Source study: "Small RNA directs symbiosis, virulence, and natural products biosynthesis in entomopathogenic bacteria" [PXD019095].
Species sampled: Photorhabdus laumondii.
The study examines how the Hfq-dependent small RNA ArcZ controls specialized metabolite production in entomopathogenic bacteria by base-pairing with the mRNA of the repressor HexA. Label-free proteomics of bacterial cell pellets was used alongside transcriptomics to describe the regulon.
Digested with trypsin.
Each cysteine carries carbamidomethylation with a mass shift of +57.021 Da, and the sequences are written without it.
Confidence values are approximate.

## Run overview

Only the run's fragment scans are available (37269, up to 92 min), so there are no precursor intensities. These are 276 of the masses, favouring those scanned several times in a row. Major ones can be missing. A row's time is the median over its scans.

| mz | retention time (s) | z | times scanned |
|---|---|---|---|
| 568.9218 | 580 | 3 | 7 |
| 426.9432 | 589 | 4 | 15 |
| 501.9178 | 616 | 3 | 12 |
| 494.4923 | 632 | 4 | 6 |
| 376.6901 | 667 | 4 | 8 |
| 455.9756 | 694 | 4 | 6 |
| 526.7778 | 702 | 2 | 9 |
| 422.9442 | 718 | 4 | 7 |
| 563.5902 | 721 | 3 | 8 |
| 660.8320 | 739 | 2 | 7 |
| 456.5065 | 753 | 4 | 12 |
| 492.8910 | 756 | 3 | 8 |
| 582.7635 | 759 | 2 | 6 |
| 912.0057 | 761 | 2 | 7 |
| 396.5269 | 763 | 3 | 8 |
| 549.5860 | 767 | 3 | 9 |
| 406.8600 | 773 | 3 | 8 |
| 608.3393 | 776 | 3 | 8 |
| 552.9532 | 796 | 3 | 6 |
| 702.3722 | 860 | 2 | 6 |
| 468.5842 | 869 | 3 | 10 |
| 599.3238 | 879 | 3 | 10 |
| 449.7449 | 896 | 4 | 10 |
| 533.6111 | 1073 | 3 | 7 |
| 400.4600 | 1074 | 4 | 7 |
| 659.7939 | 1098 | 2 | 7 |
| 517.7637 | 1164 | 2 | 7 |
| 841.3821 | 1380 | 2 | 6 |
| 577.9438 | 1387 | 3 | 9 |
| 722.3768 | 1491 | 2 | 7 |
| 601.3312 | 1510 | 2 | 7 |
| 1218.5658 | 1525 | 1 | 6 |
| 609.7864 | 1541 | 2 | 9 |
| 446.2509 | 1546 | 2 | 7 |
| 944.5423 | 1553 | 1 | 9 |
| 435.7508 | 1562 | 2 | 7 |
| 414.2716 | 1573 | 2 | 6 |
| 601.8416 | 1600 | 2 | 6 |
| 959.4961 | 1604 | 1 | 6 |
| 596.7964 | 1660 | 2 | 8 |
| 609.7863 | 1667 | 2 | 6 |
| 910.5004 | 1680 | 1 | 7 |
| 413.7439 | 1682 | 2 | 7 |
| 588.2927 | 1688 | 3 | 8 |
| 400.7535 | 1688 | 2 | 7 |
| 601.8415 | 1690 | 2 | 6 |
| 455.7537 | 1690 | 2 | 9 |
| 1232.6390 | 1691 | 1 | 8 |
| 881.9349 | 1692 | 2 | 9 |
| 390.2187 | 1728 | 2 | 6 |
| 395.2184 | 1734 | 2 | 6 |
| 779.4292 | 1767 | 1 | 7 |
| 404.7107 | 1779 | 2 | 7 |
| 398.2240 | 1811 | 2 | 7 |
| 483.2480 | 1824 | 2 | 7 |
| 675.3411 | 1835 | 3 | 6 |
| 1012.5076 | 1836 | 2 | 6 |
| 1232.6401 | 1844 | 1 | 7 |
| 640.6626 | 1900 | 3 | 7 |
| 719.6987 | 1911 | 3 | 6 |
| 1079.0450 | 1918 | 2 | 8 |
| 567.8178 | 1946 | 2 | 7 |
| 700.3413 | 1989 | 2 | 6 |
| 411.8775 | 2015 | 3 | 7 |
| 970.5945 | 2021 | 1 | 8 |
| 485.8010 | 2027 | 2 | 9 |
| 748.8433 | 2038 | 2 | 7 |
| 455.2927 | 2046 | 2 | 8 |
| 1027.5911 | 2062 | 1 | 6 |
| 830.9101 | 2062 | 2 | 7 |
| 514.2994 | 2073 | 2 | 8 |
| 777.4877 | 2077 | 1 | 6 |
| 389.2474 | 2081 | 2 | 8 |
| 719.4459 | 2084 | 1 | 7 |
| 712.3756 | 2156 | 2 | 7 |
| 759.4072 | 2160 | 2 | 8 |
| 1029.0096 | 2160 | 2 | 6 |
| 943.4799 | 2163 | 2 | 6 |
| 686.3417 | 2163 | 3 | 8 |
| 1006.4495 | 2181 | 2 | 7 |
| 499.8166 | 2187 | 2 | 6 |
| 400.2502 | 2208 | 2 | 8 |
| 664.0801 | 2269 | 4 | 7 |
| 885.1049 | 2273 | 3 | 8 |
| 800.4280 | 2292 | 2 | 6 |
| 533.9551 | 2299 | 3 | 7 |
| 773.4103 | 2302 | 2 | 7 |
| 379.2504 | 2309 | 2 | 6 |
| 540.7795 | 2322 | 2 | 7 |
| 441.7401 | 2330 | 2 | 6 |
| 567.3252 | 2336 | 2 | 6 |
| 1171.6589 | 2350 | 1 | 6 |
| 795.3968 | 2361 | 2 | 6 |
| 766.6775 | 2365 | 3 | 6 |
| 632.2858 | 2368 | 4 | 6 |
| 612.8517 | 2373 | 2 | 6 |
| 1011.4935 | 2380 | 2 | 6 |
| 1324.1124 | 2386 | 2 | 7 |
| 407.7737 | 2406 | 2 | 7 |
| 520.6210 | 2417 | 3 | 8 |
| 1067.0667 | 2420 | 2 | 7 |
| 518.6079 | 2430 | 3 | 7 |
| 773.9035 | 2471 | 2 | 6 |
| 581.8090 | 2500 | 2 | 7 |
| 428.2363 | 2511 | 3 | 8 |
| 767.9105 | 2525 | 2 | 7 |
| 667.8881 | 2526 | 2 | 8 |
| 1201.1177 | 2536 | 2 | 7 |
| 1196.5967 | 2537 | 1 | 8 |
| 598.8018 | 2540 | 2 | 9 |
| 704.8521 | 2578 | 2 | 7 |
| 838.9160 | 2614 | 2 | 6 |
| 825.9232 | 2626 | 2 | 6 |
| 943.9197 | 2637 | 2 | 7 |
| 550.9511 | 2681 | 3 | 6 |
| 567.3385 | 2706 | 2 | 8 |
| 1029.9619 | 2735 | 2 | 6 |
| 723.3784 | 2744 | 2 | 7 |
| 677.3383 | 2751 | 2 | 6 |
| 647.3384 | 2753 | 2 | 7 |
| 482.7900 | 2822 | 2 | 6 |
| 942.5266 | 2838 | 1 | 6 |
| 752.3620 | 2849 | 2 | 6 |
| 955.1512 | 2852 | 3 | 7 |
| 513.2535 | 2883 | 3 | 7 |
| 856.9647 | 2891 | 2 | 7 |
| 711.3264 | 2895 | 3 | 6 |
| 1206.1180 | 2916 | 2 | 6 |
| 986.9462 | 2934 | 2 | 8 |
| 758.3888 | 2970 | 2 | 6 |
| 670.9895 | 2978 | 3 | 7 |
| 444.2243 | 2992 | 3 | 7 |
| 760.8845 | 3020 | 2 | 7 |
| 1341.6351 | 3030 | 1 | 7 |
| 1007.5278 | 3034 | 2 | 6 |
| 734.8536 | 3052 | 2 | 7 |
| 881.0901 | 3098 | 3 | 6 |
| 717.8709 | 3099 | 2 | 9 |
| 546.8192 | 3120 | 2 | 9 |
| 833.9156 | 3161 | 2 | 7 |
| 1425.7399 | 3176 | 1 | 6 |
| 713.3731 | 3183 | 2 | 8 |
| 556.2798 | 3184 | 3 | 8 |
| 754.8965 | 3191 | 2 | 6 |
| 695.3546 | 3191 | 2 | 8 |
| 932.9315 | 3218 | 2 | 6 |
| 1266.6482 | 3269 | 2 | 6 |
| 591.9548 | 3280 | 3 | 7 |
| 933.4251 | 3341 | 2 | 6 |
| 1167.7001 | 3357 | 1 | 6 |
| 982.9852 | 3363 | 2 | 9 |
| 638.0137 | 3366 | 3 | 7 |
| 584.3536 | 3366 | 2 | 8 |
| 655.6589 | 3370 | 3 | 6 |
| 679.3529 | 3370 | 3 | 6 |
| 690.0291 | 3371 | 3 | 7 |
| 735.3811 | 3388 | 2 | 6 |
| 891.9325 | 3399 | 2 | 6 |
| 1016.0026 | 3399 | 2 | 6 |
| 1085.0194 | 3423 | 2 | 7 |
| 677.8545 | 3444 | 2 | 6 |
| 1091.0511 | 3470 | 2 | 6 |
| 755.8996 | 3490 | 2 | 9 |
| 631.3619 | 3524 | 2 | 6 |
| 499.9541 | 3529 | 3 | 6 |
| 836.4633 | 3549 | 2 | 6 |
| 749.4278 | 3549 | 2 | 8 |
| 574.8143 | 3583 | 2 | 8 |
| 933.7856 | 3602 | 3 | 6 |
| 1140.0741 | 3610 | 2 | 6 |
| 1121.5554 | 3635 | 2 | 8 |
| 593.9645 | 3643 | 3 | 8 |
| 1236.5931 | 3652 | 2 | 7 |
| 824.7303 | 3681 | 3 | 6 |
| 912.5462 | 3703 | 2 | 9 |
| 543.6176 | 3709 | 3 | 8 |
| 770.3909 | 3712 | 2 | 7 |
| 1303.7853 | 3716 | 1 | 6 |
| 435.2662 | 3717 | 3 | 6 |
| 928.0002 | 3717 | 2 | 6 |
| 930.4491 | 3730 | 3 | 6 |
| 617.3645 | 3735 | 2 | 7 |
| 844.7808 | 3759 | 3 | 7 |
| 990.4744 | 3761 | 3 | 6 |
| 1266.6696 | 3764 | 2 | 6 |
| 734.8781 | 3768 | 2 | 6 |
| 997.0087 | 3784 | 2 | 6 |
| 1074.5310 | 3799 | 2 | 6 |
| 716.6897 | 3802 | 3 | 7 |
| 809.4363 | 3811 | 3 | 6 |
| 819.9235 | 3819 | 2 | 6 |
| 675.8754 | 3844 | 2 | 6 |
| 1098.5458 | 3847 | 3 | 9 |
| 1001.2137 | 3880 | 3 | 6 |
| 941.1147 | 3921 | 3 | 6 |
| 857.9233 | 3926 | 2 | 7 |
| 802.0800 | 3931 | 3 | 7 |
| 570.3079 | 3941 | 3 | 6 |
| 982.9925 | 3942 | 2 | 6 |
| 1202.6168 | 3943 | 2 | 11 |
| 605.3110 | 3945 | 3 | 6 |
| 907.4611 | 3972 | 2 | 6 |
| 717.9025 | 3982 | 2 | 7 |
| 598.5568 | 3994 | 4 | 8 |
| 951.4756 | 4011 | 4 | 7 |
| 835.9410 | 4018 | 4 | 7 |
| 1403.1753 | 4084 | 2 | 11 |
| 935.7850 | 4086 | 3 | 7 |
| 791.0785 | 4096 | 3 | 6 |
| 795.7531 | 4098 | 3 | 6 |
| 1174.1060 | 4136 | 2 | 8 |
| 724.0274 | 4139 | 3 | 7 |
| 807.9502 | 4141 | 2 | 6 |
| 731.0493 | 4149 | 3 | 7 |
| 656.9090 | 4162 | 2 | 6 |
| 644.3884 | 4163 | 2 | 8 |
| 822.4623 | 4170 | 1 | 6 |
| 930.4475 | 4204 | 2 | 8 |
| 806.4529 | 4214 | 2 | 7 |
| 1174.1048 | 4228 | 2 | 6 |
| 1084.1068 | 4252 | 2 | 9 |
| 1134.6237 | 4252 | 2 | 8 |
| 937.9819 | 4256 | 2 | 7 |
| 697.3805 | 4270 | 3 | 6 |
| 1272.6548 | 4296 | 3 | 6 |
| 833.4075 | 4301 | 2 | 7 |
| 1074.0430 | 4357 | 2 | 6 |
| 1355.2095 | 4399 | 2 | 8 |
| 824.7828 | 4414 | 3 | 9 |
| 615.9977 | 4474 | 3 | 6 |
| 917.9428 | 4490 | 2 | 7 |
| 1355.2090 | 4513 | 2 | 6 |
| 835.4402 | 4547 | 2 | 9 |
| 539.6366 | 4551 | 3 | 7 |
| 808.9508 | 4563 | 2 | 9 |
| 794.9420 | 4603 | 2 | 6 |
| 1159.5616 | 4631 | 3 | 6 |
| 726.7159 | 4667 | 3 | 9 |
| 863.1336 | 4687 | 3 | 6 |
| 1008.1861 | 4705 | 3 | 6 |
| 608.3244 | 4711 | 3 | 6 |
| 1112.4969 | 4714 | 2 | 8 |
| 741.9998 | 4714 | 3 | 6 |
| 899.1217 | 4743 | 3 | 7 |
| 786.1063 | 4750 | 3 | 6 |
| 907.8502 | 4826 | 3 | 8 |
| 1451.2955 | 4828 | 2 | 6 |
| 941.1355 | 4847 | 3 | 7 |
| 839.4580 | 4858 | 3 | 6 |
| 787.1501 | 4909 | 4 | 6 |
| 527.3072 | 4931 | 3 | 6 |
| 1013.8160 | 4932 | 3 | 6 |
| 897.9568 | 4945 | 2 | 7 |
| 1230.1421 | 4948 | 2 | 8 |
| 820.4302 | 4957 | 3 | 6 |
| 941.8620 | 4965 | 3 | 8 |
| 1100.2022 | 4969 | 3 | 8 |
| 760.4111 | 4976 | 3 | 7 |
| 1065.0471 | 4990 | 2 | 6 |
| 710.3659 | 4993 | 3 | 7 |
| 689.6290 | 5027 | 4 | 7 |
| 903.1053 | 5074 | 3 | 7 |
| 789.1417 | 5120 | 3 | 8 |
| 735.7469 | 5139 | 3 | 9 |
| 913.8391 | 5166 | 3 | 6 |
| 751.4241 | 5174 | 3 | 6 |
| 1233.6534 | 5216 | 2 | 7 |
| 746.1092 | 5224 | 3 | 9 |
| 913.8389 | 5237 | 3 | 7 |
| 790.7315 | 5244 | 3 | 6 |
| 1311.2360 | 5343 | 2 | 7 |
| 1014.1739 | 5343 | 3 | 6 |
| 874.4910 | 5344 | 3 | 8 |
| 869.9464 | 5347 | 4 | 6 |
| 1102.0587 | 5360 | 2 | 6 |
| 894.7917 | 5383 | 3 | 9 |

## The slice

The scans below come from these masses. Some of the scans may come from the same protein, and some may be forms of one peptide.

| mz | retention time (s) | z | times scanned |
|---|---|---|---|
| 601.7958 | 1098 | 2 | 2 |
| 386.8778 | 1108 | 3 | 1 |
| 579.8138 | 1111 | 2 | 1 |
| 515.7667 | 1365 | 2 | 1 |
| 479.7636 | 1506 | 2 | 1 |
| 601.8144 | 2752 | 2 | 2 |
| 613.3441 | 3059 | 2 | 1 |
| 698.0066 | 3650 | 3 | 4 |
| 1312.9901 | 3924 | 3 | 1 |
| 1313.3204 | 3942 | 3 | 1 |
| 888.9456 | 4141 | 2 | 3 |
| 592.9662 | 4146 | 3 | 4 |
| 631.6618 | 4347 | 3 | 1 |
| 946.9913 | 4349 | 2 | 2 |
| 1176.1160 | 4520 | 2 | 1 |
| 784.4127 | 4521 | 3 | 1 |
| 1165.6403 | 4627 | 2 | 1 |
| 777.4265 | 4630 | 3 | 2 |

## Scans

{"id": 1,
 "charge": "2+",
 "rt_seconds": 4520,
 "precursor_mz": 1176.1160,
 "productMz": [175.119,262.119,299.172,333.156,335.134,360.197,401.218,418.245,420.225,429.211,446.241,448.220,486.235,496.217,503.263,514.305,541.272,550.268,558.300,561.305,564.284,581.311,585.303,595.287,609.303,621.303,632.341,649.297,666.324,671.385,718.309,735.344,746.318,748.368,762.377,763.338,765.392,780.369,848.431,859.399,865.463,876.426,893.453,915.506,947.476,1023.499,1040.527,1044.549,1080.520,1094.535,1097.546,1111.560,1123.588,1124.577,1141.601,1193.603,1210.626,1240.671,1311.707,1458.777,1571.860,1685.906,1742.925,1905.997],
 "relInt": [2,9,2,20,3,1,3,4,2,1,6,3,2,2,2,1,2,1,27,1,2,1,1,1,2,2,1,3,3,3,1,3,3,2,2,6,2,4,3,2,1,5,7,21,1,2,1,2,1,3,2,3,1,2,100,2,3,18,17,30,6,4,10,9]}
Candidate sequences:
1. FNAIYGNIFAVPEPFIPTGGAR (very high, 99%)
Peak labels:
1141.601: y11
1458.777: y14
558.300: y6
915.506: y9
333.156: b3
1240.671: y12
1311.707: y13
1742.925: y17
1905.997: y18
262.119: b2
893.453: b8
763.338: b7-NH3
446.241: b4
1571.860: y15
876.426: b8-NH3
1685.906: y16
418.245: a4
780.369: b7
448.220: IYGN internal
666.324: b6
649.297: b6-NH3
1210.626: b11
671.385: y7
1094.535: b10-NH3
1111.560: b10
335.134: YGN internal
299.172: NAI internal
1124.577: y11-NH3
1193.603: b11-NH3
541.272: y6-NH3
609.303: b5
1023.499: b9-NH3
175.119: y1
1044.549: y10
360.197: y4
1123.588: y11-H2O
865.463: a8
1040.527: b9
429.211: b4-NH3
581.311: a5

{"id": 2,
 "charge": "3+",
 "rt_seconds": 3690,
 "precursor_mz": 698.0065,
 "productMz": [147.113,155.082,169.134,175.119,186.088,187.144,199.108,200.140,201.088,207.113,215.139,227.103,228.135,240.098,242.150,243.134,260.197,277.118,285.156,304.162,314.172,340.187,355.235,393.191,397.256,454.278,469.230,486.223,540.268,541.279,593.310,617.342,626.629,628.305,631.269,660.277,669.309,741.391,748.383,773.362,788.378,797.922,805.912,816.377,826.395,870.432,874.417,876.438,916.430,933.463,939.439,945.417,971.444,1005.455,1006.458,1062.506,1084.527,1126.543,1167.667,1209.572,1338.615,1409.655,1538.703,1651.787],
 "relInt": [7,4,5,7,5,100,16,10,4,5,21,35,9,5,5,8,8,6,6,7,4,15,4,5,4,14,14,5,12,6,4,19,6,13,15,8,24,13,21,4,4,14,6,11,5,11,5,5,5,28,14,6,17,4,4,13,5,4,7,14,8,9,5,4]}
Candidate sequences:
1. TIPELEAEFEGQMYGHLK (very high, 99%)
Peak labels:
187.144: a2
227.103: PE internal
933.463: y8
669.309: PELEAE internal
215.139: b2
748.383: y6
617.342: y5
199.108: PE-CO internal
340.187: IPE internal
469.230: PELE internal
454.278: y4
1209.572: y10
939.439: y16++
1062.506: y9
540.268: PELEA internal
1409.655: y12
1338.615: y11
243.134: EL internal
260.197: y2
147.113: y1
541.279: PELEA internal 13C
626.629: y16+++
277.118: EF internal
916.430: y8-NH3
876.438: y7
1538.703: y13
186.088: GQ internal
826.395: y14++
1651.787: y14
201.088: EA internal
397.256: y3
314.172: LEA internal

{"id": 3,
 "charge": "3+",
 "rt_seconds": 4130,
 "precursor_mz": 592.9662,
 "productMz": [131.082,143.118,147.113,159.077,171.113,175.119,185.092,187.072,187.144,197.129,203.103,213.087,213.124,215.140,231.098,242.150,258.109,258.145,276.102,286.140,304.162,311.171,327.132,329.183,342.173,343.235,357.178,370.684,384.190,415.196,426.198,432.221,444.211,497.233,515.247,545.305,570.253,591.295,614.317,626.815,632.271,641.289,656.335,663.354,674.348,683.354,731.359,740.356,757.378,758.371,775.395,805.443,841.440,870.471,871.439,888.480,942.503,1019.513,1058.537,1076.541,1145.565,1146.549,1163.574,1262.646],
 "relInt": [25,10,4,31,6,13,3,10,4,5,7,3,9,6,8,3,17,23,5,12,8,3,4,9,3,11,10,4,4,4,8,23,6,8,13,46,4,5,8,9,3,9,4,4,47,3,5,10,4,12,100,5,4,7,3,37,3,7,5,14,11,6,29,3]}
Candidate sequences:
1. SAVADAVSGMLTELQER (very high, 99%)
Peak labels:
775.395: y6
674.348: y5
545.305: y4
888.480: y7
159.077: b2
1163.574: y10
131.082: a2
432.221: y3
258.145: b3
258.109: QE internal
1076.541: y9
515.247: b6
175.119: y1
758.371: b9
286.140: VAD internal
1145.565: y10-H2O
357.178: AVAD internal
740.356: b9-H2O
143.118: AV-CO internal
187.072: AD internal
329.183: b4
304.162: y2
426.198: b5-H2O
497.233: b6-H2O
231.098: TE internal
614.317: b7
203.103: TE-CO internal
870.471: y7-H2O
1019.513: y8
444.211: b5
171.113: AV internal
215.140: LT internal
1146.549: y10-NH3
197.129: LT-H2O internal
276.102: SGM internal
1058.537: y9-H2O
415.196: y3-NH3
656.335: y5-H2O
757.378: y6-H2O
187.144: LT-CO internal
311.171: b4-H2O
242.150: LQ internal
213.087: TE-H2O internal
1262.646: y11

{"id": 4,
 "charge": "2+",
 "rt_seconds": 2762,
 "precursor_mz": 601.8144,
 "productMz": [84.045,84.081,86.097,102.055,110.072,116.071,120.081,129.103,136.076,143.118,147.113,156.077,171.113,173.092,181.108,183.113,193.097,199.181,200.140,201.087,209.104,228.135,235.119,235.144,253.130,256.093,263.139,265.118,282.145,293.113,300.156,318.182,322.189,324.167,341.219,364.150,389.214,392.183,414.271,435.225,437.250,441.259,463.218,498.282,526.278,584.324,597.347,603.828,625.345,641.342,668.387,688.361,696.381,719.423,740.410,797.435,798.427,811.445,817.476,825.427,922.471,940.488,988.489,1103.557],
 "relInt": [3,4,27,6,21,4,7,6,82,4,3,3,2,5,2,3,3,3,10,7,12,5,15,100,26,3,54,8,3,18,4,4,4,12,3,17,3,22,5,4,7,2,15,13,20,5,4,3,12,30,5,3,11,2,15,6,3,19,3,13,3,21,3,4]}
Candidate sequences:
1. VYEAVGFIAHP (very high, 99%)
Peak labels:
235.144: a2
136.076: immonium Y
263.139: b2
641.342: y6
86.097: immonium L/I
253.130: y2
392.183: b3
110.072: immonium H
940.488: y9
811.445: y8
293.113: YE internal
364.150: YEA internal
740.410: y7
463.218: b4
235.119: y2-H2O
209.104: AH internal
324.167: y3
265.118: YE-CO internal
201.087: EA internal
120.081: immonium F
437.250: y4
102.055: immonium E
173.092: EA-CO internal
584.324: y5
228.135: AVG internal
322.189: IAH internal
435.225: a4
143.118: AV-CO internal
116.071: y1
300.156: EAV internal
1103.557: y10
318.182: GFI internal
389.214: GFIA internal
922.471: y9-H2O
282.145: EAV-H2O internal
84.045: immonium E-H2O
171.113: AV internal
181.108: AH-CO internal

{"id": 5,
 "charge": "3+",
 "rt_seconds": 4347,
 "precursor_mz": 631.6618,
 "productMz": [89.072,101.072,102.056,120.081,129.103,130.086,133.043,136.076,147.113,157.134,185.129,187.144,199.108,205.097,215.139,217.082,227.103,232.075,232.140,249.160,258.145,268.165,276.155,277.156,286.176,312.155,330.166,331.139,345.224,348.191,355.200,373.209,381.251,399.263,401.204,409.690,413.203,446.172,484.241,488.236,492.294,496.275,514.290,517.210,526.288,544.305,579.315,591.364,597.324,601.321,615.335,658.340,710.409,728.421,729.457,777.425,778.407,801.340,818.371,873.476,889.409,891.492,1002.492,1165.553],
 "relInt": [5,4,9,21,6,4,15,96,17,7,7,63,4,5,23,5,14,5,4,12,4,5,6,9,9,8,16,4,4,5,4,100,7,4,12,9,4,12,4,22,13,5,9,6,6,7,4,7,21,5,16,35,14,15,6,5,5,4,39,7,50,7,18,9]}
Candidate sequences:
1. TLDTLALYLACGIDPEK (very high, 99%)
Peak labels:
373.209: y3
136.076: immonium Y
187.144: a2
889.409: y8
818.371: y7
658.340: y6
215.139: b2
488.236: y4
597.324: b6-H2O
1002.492: y9
147.113: y1
615.335: b6
330.166: b3
728.421: b7
133.043: immonium C(cam)
227.103: PE internal
710.409: b7-H2O
446.172: CGID internal
401.204: DTLA internal
249.160: LY-CO internal
409.690: y7++
102.056: immonium E
277.156: LY internal
286.176: TLA internal
1165.553: y10
312.155: b3-H2O
873.476: b8-H2O
185.129: LA internal
157.134: LA-CO internal
129.103: y1-H2O
276.155: y2
526.288: b5-H2O
217.082: DT internal
232.075: AC internal
601.321: y5
268.165: TLA-H2O internal
348.191: ALY internal
355.200: y3-H2O
801.340: y7-NH3
199.108: PE-CO internal
258.145: y2-H2O
130.086: y1-NH3
413.203: b4-H2O
399.263: TLAL internal
331.139: CGI internal

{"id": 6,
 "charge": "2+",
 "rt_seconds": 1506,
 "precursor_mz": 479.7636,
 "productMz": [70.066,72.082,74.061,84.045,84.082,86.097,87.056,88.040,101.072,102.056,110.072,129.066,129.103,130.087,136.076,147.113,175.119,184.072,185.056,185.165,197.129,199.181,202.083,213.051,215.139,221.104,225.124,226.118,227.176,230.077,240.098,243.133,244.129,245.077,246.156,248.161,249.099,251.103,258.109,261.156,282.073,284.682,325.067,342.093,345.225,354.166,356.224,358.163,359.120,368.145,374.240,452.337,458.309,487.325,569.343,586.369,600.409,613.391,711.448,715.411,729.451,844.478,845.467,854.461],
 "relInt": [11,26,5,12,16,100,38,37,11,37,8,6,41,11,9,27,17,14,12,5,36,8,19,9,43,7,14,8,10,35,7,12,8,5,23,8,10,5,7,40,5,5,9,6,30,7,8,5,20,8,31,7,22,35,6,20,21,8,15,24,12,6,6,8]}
Candidate sequences:
1. NDEILLNK (very high, 99%)
Peak labels:
86.097: immonium L/I
215.139: EI-CO internal
129.103: y1-H2O
261.156: y2
87.056: a1
102.056: immonium E
88.040: immonium D
230.077: b2
487.325: y4
374.240: y3
147.113: y1
600.409: y5
359.120: b3
202.083: a2
84.082: immonium K-NH3
225.124: EI-H2O internal
729.451: y6
84.045: immonium E-H2O
243.133: EI internal
130.087: y1-NH3
227.176: IL internal
213.051: b2-NH3
244.129: y2-NH3
199.181: IL-CO internal
356.224: y6-H2O++
844.478: y7
845.467: y7 13C
342.093: b3-NH3
358.163: DEI internal
245.077: DE internal

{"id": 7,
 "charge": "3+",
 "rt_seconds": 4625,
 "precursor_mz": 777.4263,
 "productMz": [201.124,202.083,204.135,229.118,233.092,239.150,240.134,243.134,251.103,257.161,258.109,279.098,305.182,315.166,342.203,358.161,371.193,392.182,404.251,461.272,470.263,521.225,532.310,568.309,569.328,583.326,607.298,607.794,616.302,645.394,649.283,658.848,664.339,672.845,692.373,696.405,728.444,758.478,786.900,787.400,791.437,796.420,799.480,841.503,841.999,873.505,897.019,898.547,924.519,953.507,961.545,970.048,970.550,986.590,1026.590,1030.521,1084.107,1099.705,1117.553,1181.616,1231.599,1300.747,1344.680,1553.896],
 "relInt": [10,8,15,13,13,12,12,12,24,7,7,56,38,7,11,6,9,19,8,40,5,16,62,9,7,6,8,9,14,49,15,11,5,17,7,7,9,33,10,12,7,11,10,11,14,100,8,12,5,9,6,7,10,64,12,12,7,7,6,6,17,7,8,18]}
Candidate sequences:
1. YDLEQKPGVSNLLDLLAGVTGK (very high, 99%)
Peak labels:
873.505: y9
986.590: y10
532.310: y6
279.098: b2
645.394: y7
461.272: y5
305.182: y3
758.478: y8
251.103: a2
392.182: b3
1553.896: y16
1231.599: b11
672.845: b12++
521.225: b4
204.135: y2
649.283: b5
841.999: y17++ 13C
616.302: b11++
229.118: DL internal
787.400: b14++ 13C
1030.521: b9
243.134: LE internal
1026.590: y20++
342.203: LLD internal
841.503: y17++
970.550: y19++ 13C
786.900: b14++
201.124: VT internal
607.794: b11-NH3++
568.309: PGVSNL internal
371.193: LEQ internal
202.083: SN internal
1344.680: b12
607.298: b11-H2O++
404.251: y4
897.019: y18-NH3++
257.161: QK internal
970.048: y19++
315.166: SNL internal
1300.747: y13
1084.107: y21++
258.109: EQ internal
358.161: DLE internal
1117.553: b10

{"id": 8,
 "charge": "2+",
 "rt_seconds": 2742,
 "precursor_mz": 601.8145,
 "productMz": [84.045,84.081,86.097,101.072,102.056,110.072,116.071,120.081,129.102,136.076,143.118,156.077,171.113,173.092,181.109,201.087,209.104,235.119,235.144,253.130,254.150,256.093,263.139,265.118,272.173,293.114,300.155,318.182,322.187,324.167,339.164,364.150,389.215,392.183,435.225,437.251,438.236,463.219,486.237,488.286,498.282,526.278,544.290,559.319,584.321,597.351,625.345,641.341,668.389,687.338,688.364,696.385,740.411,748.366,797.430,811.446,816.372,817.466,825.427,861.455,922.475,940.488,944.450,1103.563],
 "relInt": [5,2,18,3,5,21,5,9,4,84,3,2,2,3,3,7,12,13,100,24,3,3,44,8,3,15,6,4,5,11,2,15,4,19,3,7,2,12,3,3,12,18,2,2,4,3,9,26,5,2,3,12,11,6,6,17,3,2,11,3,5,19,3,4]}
The same precursor as scan 4 and at about the same time. The peaks in common include that scan's y3, y4, y5, y6, y7, y8, y9 and y10.
Candidate sequences:
1. VYEAVGFIAHP (very high, 99%)
Peak labels:
235.144: a2
136.076: immonium Y
263.139: b2
641.341: y6
253.130: y2
110.072: immonium H
940.488: y9
392.183: b3
86.097: immonium L/I
811.446: y8
364.150: YEA internal
293.114: YE internal
235.119: y2-H2O
463.219: b4
209.104: AH internal
740.411: y7
324.167: y3
120.081: immonium F
265.118: YE-CO internal
437.251: y4
201.087: EA internal
748.366: b7-H2O
300.155: EAV internal
116.071: y1
102.056: immonium E
922.475: y9-H2O
322.187: IAH internal
84.045: immonium E-H2O
389.215: GFIA internal
1103.563: y10
318.182: GFI internal
584.321: y5
435.225: a4
181.109: AH-CO internal
173.092: EA-CO internal
143.118: AV-CO internal
861.455: b8-H2O
171.113: AV internal

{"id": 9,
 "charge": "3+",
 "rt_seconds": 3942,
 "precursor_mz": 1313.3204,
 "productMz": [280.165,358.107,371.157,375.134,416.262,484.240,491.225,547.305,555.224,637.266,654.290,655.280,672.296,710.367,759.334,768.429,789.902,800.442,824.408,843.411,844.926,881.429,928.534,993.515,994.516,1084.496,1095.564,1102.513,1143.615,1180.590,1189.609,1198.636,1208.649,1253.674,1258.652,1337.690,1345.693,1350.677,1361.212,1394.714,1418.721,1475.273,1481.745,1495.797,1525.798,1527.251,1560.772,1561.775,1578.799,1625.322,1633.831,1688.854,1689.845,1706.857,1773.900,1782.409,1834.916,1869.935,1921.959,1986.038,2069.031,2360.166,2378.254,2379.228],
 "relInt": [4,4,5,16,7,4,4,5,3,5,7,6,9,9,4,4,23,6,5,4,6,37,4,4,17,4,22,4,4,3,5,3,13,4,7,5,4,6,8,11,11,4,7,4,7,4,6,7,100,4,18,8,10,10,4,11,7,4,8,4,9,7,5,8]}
Candidate sequences:
1. MNEPTVSETLN(+0.98)SQKPIVFSGAQPSGELTIGNYMGALR (high, 95%)
Peak labels:
1578.799: y15
881.429: y8
789.902: y15++
1095.564: y10
1633.831: y31++
994.516: y9
375.134: b3
1208.649: y11
1418.721: y27++
1782.409: y34++
1394.714: y13
1689.845: y16-NH3
1706.857: y16
672.296: b6
2069.031: y20
710.367: y6
1361.212: y26++
2379.228: y23 13C
1688.854: y16-H2O
1921.959: y19
1561.775: y15-NH3
1525.798: y29++
416.262: y4
654.290: b6-H2O
1834.916: y18
1481.745: y14
2360.166: b22
655.280: b6-NH3
844.926: y16-H2O++
547.305: y5
824.408: y7
371.157: PSGE internal
1337.690: y12
2378.254: y23
1189.609: y23++
1625.322: y31-NH3++
484.240: PSGEL internal
1869.935: b17
1102.513: b10
759.334: b7
1773.900: y34-NH3++
358.107: b3-NH3
1253.674: y24++
1475.273: y28++
1084.496: b10-H2O
555.224: b5-H2O
1180.590: b22++

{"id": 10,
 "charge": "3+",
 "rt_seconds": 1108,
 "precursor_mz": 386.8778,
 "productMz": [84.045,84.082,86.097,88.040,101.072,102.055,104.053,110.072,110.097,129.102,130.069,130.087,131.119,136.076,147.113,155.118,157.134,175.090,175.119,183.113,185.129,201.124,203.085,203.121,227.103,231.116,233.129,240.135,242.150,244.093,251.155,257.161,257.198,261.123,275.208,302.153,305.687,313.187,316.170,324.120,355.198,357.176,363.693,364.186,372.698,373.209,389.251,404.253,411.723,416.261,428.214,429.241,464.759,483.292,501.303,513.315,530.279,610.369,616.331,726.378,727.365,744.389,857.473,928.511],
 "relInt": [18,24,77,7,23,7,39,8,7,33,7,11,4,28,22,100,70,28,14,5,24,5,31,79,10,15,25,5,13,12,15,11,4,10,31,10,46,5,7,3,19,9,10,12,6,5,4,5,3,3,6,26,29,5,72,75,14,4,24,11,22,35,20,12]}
Candidate sequences:
1. VMALQDPEKK (very high, 99%)
Peak labels:
203.121: a2
86.097: immonium L/I
501.303: y4
157.134: AL-CO internal
104.053: immonium M
744.389: y6
129.102: y1-H2O
203.085: MA internal
275.208: y2
464.759: y8++
175.090: MA-CO internal
429.241: y7++
185.129: AL internal
616.331: y5
84.082: immonium K-NH3
101.072: immonium Q
147.113: y1
727.365: y6-NH3
857.473: y7
355.198: PEK internal
84.045: immonium E-H2O
231.116: b2
251.155: y4++
530.279: y9++
242.150: y4-H2O++
244.093: QD internal
364.186: y6-NH3++
928.511: y8
130.087: y1-NH3
726.378: y6-H2O
363.693: y6-H2O++
227.103: PE internal
302.153: b3
357.176: LQD internal
88.040: immonium D
102.055: immonium E
316.170: MAL internal
372.698: y6++
428.214: ALQD internal
313.187: ALQ internal
404.253: y3
483.292: y4-H2O
257.198: y2-H2O

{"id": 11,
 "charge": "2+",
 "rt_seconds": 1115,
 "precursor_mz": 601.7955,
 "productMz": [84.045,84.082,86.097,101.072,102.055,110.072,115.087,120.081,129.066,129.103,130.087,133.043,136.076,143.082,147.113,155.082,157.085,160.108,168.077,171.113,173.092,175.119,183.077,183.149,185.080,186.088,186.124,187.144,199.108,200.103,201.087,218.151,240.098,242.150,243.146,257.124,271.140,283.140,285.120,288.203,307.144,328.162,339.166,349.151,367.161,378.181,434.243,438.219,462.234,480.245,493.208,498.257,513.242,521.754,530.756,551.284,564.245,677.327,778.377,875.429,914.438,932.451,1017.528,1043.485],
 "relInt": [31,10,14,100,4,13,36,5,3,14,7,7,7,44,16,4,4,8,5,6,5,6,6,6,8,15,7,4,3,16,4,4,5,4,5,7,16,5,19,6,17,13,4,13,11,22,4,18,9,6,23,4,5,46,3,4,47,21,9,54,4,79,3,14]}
Candidate sequences:
1. AAQGPTLADACK (very high, 99%)
Peak labels:
101.072: immonium Q
932.451: y9
875.429: y8
564.245: y5
521.754: y10-H2O++
143.082: b2
115.087: a2
84.045: immonium Q-NH3
493.208: y4
378.181: y3
677.327: y6
438.219: y8++
307.144: y2
271.140: b3
147.113: y1
200.103: AQ internal
186.088: QG internal
1043.485: y10-NH3
129.103: y1-H2O
86.097: immonium L/I
328.162: b4
84.082: immonium K-NH3
778.377: y7
130.087: y1-NH3
133.043: immonium C(cam)
257.124: AQG internal
171.113: PT-CO internal
283.140: QGP internal
243.146: a3
914.438: y9-H2O
339.166: y6++
498.257: PTLAD internal
155.082: GP internal
530.756: y10++
199.108: PT internal

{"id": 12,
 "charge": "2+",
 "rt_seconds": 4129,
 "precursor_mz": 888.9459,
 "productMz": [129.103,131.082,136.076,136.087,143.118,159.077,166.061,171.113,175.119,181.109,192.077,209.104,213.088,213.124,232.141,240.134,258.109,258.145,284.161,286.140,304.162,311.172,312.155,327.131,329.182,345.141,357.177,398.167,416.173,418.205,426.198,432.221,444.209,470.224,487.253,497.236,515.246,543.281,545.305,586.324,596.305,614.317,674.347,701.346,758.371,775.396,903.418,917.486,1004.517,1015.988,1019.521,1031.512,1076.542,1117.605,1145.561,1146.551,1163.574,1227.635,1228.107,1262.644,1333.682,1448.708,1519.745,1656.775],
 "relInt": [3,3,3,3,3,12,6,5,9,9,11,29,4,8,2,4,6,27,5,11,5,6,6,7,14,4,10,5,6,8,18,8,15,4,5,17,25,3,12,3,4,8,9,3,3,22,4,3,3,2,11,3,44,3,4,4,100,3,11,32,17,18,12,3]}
Same neutral mass as scan 3, at another charge and at about the same time. Shared peaks include scan 3's y3, y4, y5, y6, y8, y9, y10 and y11.
Candidate sequences:
1. SAVADAVSGMLTELQER (very high, 99%)
Peak labels:
1163.574: y10
1076.542: y9
1262.644: y11
258.145: b3
515.246: b6
775.396: y6
1448.708: y13
426.198: b5-H2O
497.236: b6-H2O
1333.682: y12
444.209: b5
329.182: b4
159.077: b2
545.305: y4
1519.745: y14
1019.521: y8
286.140: VAD internal
357.177: AVAD internal
175.119: y1
674.347: y5
614.317: b7
432.221: y3
258.109: QE internal
311.172: b4-H2O
487.253: a6
304.162: y2
171.113: AV internal
596.305: b7-H2O
1146.551: y10-NH3
240.134: b3-H2O
1145.561: y10-H2O
143.118: AV-CO internal
131.082: a2
701.346: b8
586.324: a7
758.371: b9

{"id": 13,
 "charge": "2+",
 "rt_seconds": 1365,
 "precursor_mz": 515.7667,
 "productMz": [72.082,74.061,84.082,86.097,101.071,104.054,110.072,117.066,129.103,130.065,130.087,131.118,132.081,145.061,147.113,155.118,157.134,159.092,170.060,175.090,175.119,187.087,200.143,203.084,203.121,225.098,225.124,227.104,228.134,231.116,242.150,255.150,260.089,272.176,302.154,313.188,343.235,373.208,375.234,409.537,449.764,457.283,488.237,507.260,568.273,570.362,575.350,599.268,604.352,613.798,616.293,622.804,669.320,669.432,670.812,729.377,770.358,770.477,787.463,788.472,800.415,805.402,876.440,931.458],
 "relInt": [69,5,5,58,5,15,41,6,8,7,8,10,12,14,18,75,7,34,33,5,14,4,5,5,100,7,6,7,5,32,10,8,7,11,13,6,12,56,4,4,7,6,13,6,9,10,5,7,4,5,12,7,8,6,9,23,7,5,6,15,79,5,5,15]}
Relative to scan 10, the neutral mass is about 128.09 Da lighter. The peaks in common include that scan's b2, b3 and y1. Moved by the same mass: that scan's y4 to 373.208 (y3 here), y5 to 488.237 (y4 here), y6 to 616.293 (y5 here), y7 to 729.377 (y6 here), y8 to 800.415 (y7 here).
Candidate sequences:
1. VMALQDPEK (very high, 99%)
Peak labels:
203.121: a2
800.415: y7
72.082: immonium V
86.097: immonium L/I
373.208: y3
231.116: b2
729.377: y6
147.113: y1
931.458: y8
104.054: immonium M
488.237: y4
302.154: b3
616.293: y5
242.150: LQ internal
129.103: y1-H2O
130.087: y1-NH3
227.104: PE internal
599.268: y5-NH3
313.188: ALQ internal
101.071: immonium Q
203.084: MA internal
84.082: immonium K-NH3
175.090: MA-CO internal

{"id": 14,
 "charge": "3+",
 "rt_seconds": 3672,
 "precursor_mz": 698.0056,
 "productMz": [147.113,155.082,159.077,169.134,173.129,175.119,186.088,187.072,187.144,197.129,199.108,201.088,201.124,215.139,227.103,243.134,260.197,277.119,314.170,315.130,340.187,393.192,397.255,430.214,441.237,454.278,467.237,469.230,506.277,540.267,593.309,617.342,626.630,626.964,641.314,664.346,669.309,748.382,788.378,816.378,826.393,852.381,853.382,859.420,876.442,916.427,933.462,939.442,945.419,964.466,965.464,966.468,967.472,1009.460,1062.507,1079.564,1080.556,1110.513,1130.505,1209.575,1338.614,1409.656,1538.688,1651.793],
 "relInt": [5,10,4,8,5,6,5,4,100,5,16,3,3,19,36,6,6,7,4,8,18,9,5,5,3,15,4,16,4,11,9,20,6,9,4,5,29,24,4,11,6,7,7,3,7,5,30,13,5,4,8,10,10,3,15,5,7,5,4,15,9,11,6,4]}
Same precursor as scan 2 and at about the same time. Shared peaks include scan 2's y10, y11, y12, y13, y14, y14++, y16++ and y16+++.
Candidate sequences:
1. TIPELEAEFEGQMYGHLK (very high, 99%)
Peak labels:
187.144: a2
227.103: PE internal
933.462: y8
669.309: PELEAE internal
748.382: y6
617.342: y5
215.139: b2
340.187: IPE internal
199.108: PE-CO internal
469.230: PELE internal
454.278: y4
1209.575: y10
1062.507: y9
939.442: y16++
1409.656: y12
540.267: PELEA internal
1338.614: y11
626.964: y16+++ 13C
315.130: EGQ internal
876.442: y7
277.119: EF internal
260.197: y2
1538.688: y13
626.630: y16+++
243.134: EL internal
826.393: y14++
186.088: GQ internal
430.214: y7-NH3++
197.129: b2-H2O
397.255: y3
147.113: y1
187.072: EG internal
467.237: y8++
1651.793: y14
159.077: EG-CO internal
314.170: LEA internal
859.420: y7-NH3
441.237: b4
201.088: EA internal

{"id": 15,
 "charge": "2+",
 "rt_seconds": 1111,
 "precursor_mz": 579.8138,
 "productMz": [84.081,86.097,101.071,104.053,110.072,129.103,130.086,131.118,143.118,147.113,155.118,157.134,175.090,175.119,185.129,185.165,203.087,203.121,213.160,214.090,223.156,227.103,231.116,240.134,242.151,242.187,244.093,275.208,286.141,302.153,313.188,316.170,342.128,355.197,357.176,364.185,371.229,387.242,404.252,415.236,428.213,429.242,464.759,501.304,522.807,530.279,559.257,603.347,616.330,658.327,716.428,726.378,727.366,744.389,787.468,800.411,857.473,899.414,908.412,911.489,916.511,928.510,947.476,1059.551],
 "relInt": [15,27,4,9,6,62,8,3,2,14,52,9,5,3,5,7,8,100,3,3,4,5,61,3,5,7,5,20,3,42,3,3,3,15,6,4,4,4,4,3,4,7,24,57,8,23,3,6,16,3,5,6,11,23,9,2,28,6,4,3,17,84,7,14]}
Same neutral mass as scan 10, in a different charge state and at about the same time. Recurring here: scan 10's y4, y5, y6, y7, y7++, y8, y8++ and y9++.
Candidate sequences:
1. VMALQDPEKK (very high, 99%)
Peak labels:
203.121: a2
928.510: y8
129.103: y1-H2O
231.116: b2
501.304: y4
302.153: b3
857.473: y7
86.097: immonium L/I
464.759: y8++
744.389: y6
530.279: y9++
275.208: y2
616.330: y5
355.197: PEK internal
84.081: immonium K-NH3
147.113: y1
1059.551: y9
727.366: y6-NH3
157.134: AL-CO internal
104.053: immonium M
203.087: MA internal
130.086: y1-NH3
429.242: y7++
357.176: LQD internal
726.378: y6-H2O
242.151: LQ internal
185.129: AL internal
244.093: QD internal
227.103: PE internal
175.090: MA-CO internal
404.252: y3
387.242: a4
101.071: immonium Q
428.213: ALQD internal
364.185: y6-NH3++
415.236: b4
342.128: DPE internal
658.327: b6
313.188: ALQ internal
316.170: MAL internal
911.489: y8-NH3

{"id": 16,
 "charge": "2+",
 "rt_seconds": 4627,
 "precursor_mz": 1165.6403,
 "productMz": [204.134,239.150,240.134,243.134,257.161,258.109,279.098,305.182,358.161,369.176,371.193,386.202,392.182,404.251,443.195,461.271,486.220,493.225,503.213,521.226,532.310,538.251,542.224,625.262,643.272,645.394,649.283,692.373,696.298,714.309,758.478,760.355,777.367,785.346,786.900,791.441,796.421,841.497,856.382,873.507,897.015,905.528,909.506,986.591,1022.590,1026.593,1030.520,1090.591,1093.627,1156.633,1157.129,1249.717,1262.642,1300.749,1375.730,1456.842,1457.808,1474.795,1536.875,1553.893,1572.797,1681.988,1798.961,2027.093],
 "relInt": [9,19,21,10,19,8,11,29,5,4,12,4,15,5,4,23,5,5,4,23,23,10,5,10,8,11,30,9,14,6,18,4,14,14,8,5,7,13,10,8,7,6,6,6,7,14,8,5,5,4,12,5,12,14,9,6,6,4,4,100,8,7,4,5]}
Same neutral mass as scan 7, at another charge and at about the same time. Shared peaks include scan 7's y7, y8, y9, y10, y13, y16, y17++ and y20++.
Candidate sequences:
1. YDLEQKPGVSNLLDLLAGVTGK (very high, 99%)
Peak labels:
1553.893: y16
649.283: b5
305.182: y3
461.271: y5
521.226: b4
532.310: y6
257.161: QK internal
758.478: y8
392.182: b3
1026.593: y20++
1300.749: y13
841.497: y17++
1157.129: parent-NH3++
371.193: LEQ internal
645.394: y7
279.098: b2
243.134: LE internal
204.134: y2
873.507: y9
786.900: b14++
1030.520: b9
258.109: EQ internal
1572.797: b14
897.015: y18-NH3++
1681.988: y17
905.528: y18++
1456.842: y15
986.591: y10
486.220: DLEQ internal
404.251: y4
358.161: DLE internal
493.225: a4
503.213: b4-H2O
386.202: EQK internal
1156.633: parent-H2O++
1798.961: b16
760.355: b6-NH3
1536.875: y16-NH3

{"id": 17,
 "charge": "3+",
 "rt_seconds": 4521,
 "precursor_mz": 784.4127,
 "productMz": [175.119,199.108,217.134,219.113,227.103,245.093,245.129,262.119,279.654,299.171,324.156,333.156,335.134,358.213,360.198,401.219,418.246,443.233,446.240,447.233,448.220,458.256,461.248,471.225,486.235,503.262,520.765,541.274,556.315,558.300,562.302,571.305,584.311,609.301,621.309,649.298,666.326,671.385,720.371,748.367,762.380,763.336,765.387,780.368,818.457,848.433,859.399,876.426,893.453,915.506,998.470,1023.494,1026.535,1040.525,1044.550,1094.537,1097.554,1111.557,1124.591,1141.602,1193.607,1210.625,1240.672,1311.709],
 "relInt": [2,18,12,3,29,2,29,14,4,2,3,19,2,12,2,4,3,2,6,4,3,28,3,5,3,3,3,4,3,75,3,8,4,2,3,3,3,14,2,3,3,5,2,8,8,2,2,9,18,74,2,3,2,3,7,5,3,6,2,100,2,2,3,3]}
Same neutral mass as scan 1, in a different charge state and at about the same time. Shared peaks include scan 1's y4, y6, y7, y9, y10, y11, y12 and y13.
Candidate sequences:
1. FNAIYGNIFAVPEPFIPTGGAR (very high, 99%)
Peak labels:
1141.602: y11
558.300: y6
915.506: y9
245.129: PF internal
227.103: PE internal
458.256: y9++
333.156: b3
199.108: PT internal
893.453: b8
671.385: y7
262.119: b2
358.213: PFI internal
217.134: PF-CO internal
876.426: b8-NH3
818.457: y8
780.368: b7
571.305: y11++
1044.550: y10
446.240: b4
1111.557: b10
1094.537: b10-NH3
763.336: b7-NH3
471.225: PEPF internal
584.311: PEPFI internal
541.274: y6-NH3
401.219: y8-NH3++
279.654: y6++
448.220: IYGN internal
649.298: b6-NH3
666.326: b6
219.113: FA internal
1040.525: b9
1240.672: y12
1023.494: b9-NH3
556.315: PFIPT internal
562.302: y11-H2O++
418.246: a4
1311.709: y13
324.156: PEP internal
461.248: y5
1210.625: b11
1193.607: b11-NH3
335.134: YGN internal
360.198: y4
1026.535: y10-H2O
245.093: b2-NH3
609.301: b5
175.119: y1
299.171: NAI internal
443.233: y5-H2O

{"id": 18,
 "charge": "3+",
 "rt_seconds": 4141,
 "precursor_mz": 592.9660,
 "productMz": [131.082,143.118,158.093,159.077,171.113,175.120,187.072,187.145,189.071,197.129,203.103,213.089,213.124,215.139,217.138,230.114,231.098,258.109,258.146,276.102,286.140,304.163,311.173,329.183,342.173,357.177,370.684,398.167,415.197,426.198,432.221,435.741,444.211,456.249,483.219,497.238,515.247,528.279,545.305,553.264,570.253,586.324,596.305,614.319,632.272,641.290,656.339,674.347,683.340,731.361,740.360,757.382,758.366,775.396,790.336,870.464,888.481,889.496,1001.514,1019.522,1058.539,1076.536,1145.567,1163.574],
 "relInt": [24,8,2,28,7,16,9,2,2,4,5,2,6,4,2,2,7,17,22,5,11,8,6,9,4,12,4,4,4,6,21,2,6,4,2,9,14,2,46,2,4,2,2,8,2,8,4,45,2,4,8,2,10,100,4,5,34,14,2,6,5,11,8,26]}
The same precursor as scan 3 and at about the same time. Recurring here: that scan's y3, y4, y5, y6, y7, y8, y9 and y10.
Candidate sequences:
1. SAVADAVSGMLTELQER (very high, 99%)
Peak labels:
775.396: y6
545.305: y4
674.347: y5
888.481: y7
159.077: b2
1163.574: y10
131.082: a2
258.146: b3
432.221: y3
258.109: QE internal
175.120: y1
889.496: y7 13C
515.247: b6
357.177: AVAD internal
286.140: VAD internal
1076.536: y9
758.366: b9
187.072: AD internal
497.238: b6-H2O
329.183: b4
614.319: b7
143.118: AV-CO internal
740.360: b9-H2O
1145.567: y10-H2O
304.163: y2
171.113: AV internal
231.098: TE internal
426.198: b5-H2O
1019.522: y8
311.173: b4-H2O
444.211: b5
203.103: TE-CO internal
276.102: SGM internal
1058.539: y9-H2O
870.464: y7-H2O
215.139: LT internal
415.197: y3-NH3
197.129: LT-H2O internal
656.339: y5-H2O
596.305: b7-H2O
757.382: y6-H2O
230.114: QE-CO internal
187.145: LT-CO internal
213.089: TE-H2O internal
435.741: y7-H2O++
158.093: y1-NH3
1001.514: y8-H2O
189.071: GM internal
683.340: b8-H2O
586.324: a7
528.279: y4-NH3

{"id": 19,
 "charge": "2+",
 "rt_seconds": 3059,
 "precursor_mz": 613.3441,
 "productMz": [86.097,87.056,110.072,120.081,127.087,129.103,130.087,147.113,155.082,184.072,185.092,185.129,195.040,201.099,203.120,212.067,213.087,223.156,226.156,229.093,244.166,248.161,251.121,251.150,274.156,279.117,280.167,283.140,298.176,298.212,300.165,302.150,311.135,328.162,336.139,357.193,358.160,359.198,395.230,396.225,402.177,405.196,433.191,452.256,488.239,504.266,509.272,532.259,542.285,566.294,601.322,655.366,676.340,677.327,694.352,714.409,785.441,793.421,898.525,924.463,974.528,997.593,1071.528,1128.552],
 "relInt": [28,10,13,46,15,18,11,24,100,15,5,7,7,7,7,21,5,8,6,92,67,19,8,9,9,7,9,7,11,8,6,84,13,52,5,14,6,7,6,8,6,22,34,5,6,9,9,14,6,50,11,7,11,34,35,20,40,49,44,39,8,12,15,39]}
Candidate sequences:
1. NNVIALLEDPK (very high, 99%)
Peak labels:
229.093: b2
244.166: y2
328.162: b3
898.525: y8
785.441: y7
86.097: immonium L/I
147.113: y1
212.067: b2-NH3
714.409: y6
129.103: y1-H2O
311.135: b3-NH3
997.593: y9
601.322: y5
130.087: y1-NH3
87.056: a1
298.212: IAL internal
201.099: a2
358.160: LED internal
488.239: y4
300.165: a3
226.156: y2-H2O

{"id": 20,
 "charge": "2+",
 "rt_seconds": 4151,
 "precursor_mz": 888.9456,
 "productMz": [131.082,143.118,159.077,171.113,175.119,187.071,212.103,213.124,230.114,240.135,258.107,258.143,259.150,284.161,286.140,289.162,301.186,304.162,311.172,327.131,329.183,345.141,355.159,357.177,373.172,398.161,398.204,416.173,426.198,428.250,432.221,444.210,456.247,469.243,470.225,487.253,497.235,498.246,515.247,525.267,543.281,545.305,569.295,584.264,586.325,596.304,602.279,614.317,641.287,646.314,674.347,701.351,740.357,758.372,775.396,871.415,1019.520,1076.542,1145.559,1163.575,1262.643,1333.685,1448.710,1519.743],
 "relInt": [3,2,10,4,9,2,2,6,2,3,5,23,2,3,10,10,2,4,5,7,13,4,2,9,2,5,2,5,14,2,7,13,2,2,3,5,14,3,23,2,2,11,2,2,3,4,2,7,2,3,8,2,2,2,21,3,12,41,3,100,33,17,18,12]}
The same neutral mass as scan 3, at another charge and at about the same time. The peaks in common include scan 3's y3, y4, y5, y6, y8, y9, y10 and y11.
Candidate sequences:
1. SAVADAVSGMLTELQER (very high, 99%)
Peak labels:
1163.575: y10
1076.542: y9
1262.643: y11
258.143: b3
515.247: b6
775.396: y6
1448.710: y13
1333.685: y12
497.235: b6-H2O
426.198: b5-H2O
444.210: b5
329.183: b4
1519.743: y14
1019.520: y8
545.305: y4
159.077: b2
286.140: VAD internal
175.119: y1
357.177: AVAD internal
674.347: y5
432.221: y3
614.317: b7
258.107: QE internal
487.253: a6
311.172: b4-H2O
304.162: y2
596.304: b7-H2O
171.113: AV internal
1145.559: y10-H2O
498.246: b6-H2O 13C
131.082: a2
240.135: b3-H2O
586.325: a7
701.351: b8
373.172: DAVS internal
301.186: a4
758.372: b9
740.357: b9-H2O
187.071: AD internal
143.118: AV-CO internal
230.114: QE-CO internal
259.150: b3 13C

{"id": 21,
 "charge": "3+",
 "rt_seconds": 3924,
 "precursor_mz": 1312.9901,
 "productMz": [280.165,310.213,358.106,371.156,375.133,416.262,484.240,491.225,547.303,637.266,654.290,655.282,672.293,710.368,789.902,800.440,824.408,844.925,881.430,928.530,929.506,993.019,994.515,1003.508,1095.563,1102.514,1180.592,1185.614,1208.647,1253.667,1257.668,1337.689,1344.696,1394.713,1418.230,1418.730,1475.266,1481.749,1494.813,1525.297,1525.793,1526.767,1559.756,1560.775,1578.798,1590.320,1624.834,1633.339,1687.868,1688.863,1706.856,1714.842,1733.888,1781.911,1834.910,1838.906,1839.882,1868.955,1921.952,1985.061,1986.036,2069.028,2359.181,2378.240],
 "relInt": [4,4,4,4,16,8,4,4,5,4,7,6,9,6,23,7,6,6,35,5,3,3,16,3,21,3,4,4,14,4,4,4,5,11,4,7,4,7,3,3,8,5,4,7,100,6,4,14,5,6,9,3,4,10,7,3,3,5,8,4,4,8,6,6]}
Against scan 9, this peptide measures about 0.99 Da lighter. The peaks in common include scan 9's y15, y15++, y16, y18, y19, y20, y23 and y24++. Shifted by that mass, divided by the ion's charge: that scan's b17 to 1868.955, b22 to 2359.181, y27++ to 1418.230, y29++ to 1525.297, y31++ to 1633.339.
Candidate sequences:
1. MNEPTVSETLNSQKPIVFSGAQPSGELTIGNYMGALR (very high, 99%)
Peak labels:
1578.798: y15
881.430: y8
789.902: y15++
1095.563: y10
375.133: b3
994.515: y9
1208.647: y11
1633.339: y31++
1394.713: y13
1781.911: y34++
1706.856: y16
1921.952: y19
2069.028: y20
1525.793: y29++ 13C
416.262: y4
1418.730: y27++ 13C
1481.749: y14
654.290: b6-H2O
1560.775: y15-H2O
1834.910: y18
2359.181: b22
655.282: b6-NH3
1688.863: y16-H2O
710.368: y6
844.925: y16-H2O++
824.408: y7
2378.240: y23
547.303: y5
1868.955: b17
1624.834: y31-NH3++
371.156: PSGE internal
1337.689: y12
1559.756: b14
1253.667: y24++
484.240: PSGEL internal
1418.230: y27++
358.106: b3-NH3
310.213: PIV internal
1102.514: b10
1525.297: y29++

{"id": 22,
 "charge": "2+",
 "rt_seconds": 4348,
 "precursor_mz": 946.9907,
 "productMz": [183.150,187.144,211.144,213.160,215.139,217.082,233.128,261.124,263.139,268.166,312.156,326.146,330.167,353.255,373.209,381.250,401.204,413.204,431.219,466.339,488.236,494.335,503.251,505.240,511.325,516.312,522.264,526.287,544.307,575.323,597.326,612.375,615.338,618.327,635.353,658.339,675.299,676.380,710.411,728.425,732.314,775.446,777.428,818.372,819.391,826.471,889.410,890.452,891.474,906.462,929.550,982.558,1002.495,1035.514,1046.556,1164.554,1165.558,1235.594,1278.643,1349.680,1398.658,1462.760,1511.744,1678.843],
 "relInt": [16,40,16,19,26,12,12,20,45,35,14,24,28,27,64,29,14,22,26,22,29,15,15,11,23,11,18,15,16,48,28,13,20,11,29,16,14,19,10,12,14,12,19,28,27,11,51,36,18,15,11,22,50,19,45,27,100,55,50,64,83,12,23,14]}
The same neutral mass as scan 5, in a different charge state and at about the same time. The peaks in common include scan 5's b7, y3, y4, y6, y7, y8, y9 and y10.
Candidate sequences:
1. TLDTLALYLACGIDPEK (very high, 99%)
Peak labels:
1165.558: y10
1349.680: y12
373.209: y3
889.410: y8
1002.495: y9
1278.643: y11
187.144: a2
488.236: y4
818.372: y7
597.326: b6-H2O
330.167: b3
215.139: b2
431.219: b4
413.204: b4-H2O
615.338: b6
658.339: y6
526.287: b5-H2O
401.204: DTLA internal
312.156: b3-H2O
1678.843: y15
1462.760: y13
217.082: DT internal
728.425: b7
710.411: b7-H2O
Apparently also in the isolation window: LGPLLYAEEEGEVFLGR (2+), giving b3 268.166, b4 381.250, b5 494.335, y7 777.428, y8 906.462, y9 1035.514, y10 1164.554, y11 1235.594, y12 1398.658, y13 1511.744

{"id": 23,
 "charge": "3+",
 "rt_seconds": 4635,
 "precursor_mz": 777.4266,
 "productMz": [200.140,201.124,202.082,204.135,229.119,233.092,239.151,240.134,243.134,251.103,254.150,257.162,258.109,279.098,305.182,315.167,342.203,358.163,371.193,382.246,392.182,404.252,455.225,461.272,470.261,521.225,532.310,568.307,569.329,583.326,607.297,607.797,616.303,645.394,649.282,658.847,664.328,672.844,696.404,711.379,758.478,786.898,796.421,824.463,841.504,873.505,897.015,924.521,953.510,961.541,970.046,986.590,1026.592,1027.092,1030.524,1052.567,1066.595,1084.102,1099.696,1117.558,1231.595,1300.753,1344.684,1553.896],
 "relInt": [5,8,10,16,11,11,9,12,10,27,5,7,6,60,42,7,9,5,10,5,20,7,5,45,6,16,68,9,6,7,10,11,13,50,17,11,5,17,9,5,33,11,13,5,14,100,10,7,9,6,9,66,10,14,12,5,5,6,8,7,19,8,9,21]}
The same precursor as scan 7 and at about the same time. Shared peaks include scan 7's y9, y10, y13, y16, y17++, y19++, y20++ and y21++.
Candidate sequences:
1. YDLEQKPGVSNLLDLLAGVTGK (very high, 99%)
Peak labels:
873.505: y9
532.310: y6
986.590: y10
279.098: b2
645.394: y7
461.272: y5
305.182: y3
758.478: y8
251.103: a2
1553.896: y16
392.182: b3
1231.595: b11
672.844: b12++
649.282: b5
204.135: y2
521.225: b4
1027.092: y20++ 13C
841.504: y17++
616.303: b11++
1030.524: b9
786.898: b14++
607.797: b11-H2O++ 13C
229.119: DL internal
607.297: b11-H2O++
243.134: LE internal
1026.592: y20++
897.015: y18-NH3++
202.082: SN internal
371.193: LEQ internal
342.203: LLD internal
1344.684: b12
568.307: PGVSNL internal
970.046: y19++
1300.753: y13
201.124: VT internal
315.167: SNL internal
404.252: y4
257.162: QK internal
1117.558: b10
961.541: y19-NH3++
258.109: EQ internal
1084.102: y21++
382.246: KPGV internal
358.163: DLE internal
455.225: PGVSN internal
254.150: PGV internal
664.328: b12-NH3++

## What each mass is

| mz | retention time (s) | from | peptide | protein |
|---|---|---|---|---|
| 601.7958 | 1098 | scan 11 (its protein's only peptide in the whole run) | AAQGPTLADACK | djlA (rests on one peptide) |
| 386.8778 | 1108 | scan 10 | VMALQDPEKK | trpS |
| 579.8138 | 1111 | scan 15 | VMALQDPEKK | trpS |
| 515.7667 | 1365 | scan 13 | VMALQDPEK | trpS |
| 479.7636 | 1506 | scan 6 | NDEILLNK | trpS |
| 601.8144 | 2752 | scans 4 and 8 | VYEAVGFIAHP | trpS |
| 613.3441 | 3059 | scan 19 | NNVIALLEDPK | trpS |
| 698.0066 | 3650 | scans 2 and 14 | TIPELEAEFEGQMYGHLK | trpS |
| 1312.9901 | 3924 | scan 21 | MNEPTVSETLNSQKPIVFSGAQPSGELTIGNYMGALR | trpS |
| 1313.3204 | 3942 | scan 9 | MNEPTVSETLN(+0.98)SQKPIVFSGAQPSGELTIGNYMGALR | trpS |
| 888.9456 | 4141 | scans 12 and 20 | SAVADAVSGMLTELQER | trpS |
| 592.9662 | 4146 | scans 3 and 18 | SAVADAVSGMLTELQER | trpS |
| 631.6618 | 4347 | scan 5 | TLDTLALYLACGIDPEK | trpS |
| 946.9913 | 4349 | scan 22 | TLDTLALYLACGIDPEK | trpS |
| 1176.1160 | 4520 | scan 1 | FNAIYGNIFAVPEPFIPTGGAR | trpS |
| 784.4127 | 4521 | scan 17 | FNAIYGNIFAVPEPFIPTGGAR | trpS |
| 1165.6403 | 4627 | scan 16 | YDLEQKPGVSNLLDLLAGVTGK | trpS |
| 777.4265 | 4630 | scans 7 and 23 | YDLEQKPGVSNLLDLLAGVTGK | trpS |

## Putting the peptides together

- Scans 1, 2, 3, 4, 5, 6, 7, 8, 9, 10, 12, 13, 14, 15, 16, 17, 18, 19, 20, 21, 22 and 23: 11 peptides of Tryptophan--tRNA ligase (trpS, Q7NA61). These scans cover residues 1-37, 71-87, 175-206, 215-225, 246-302, 308-315 and 335-345 of its 345 residues.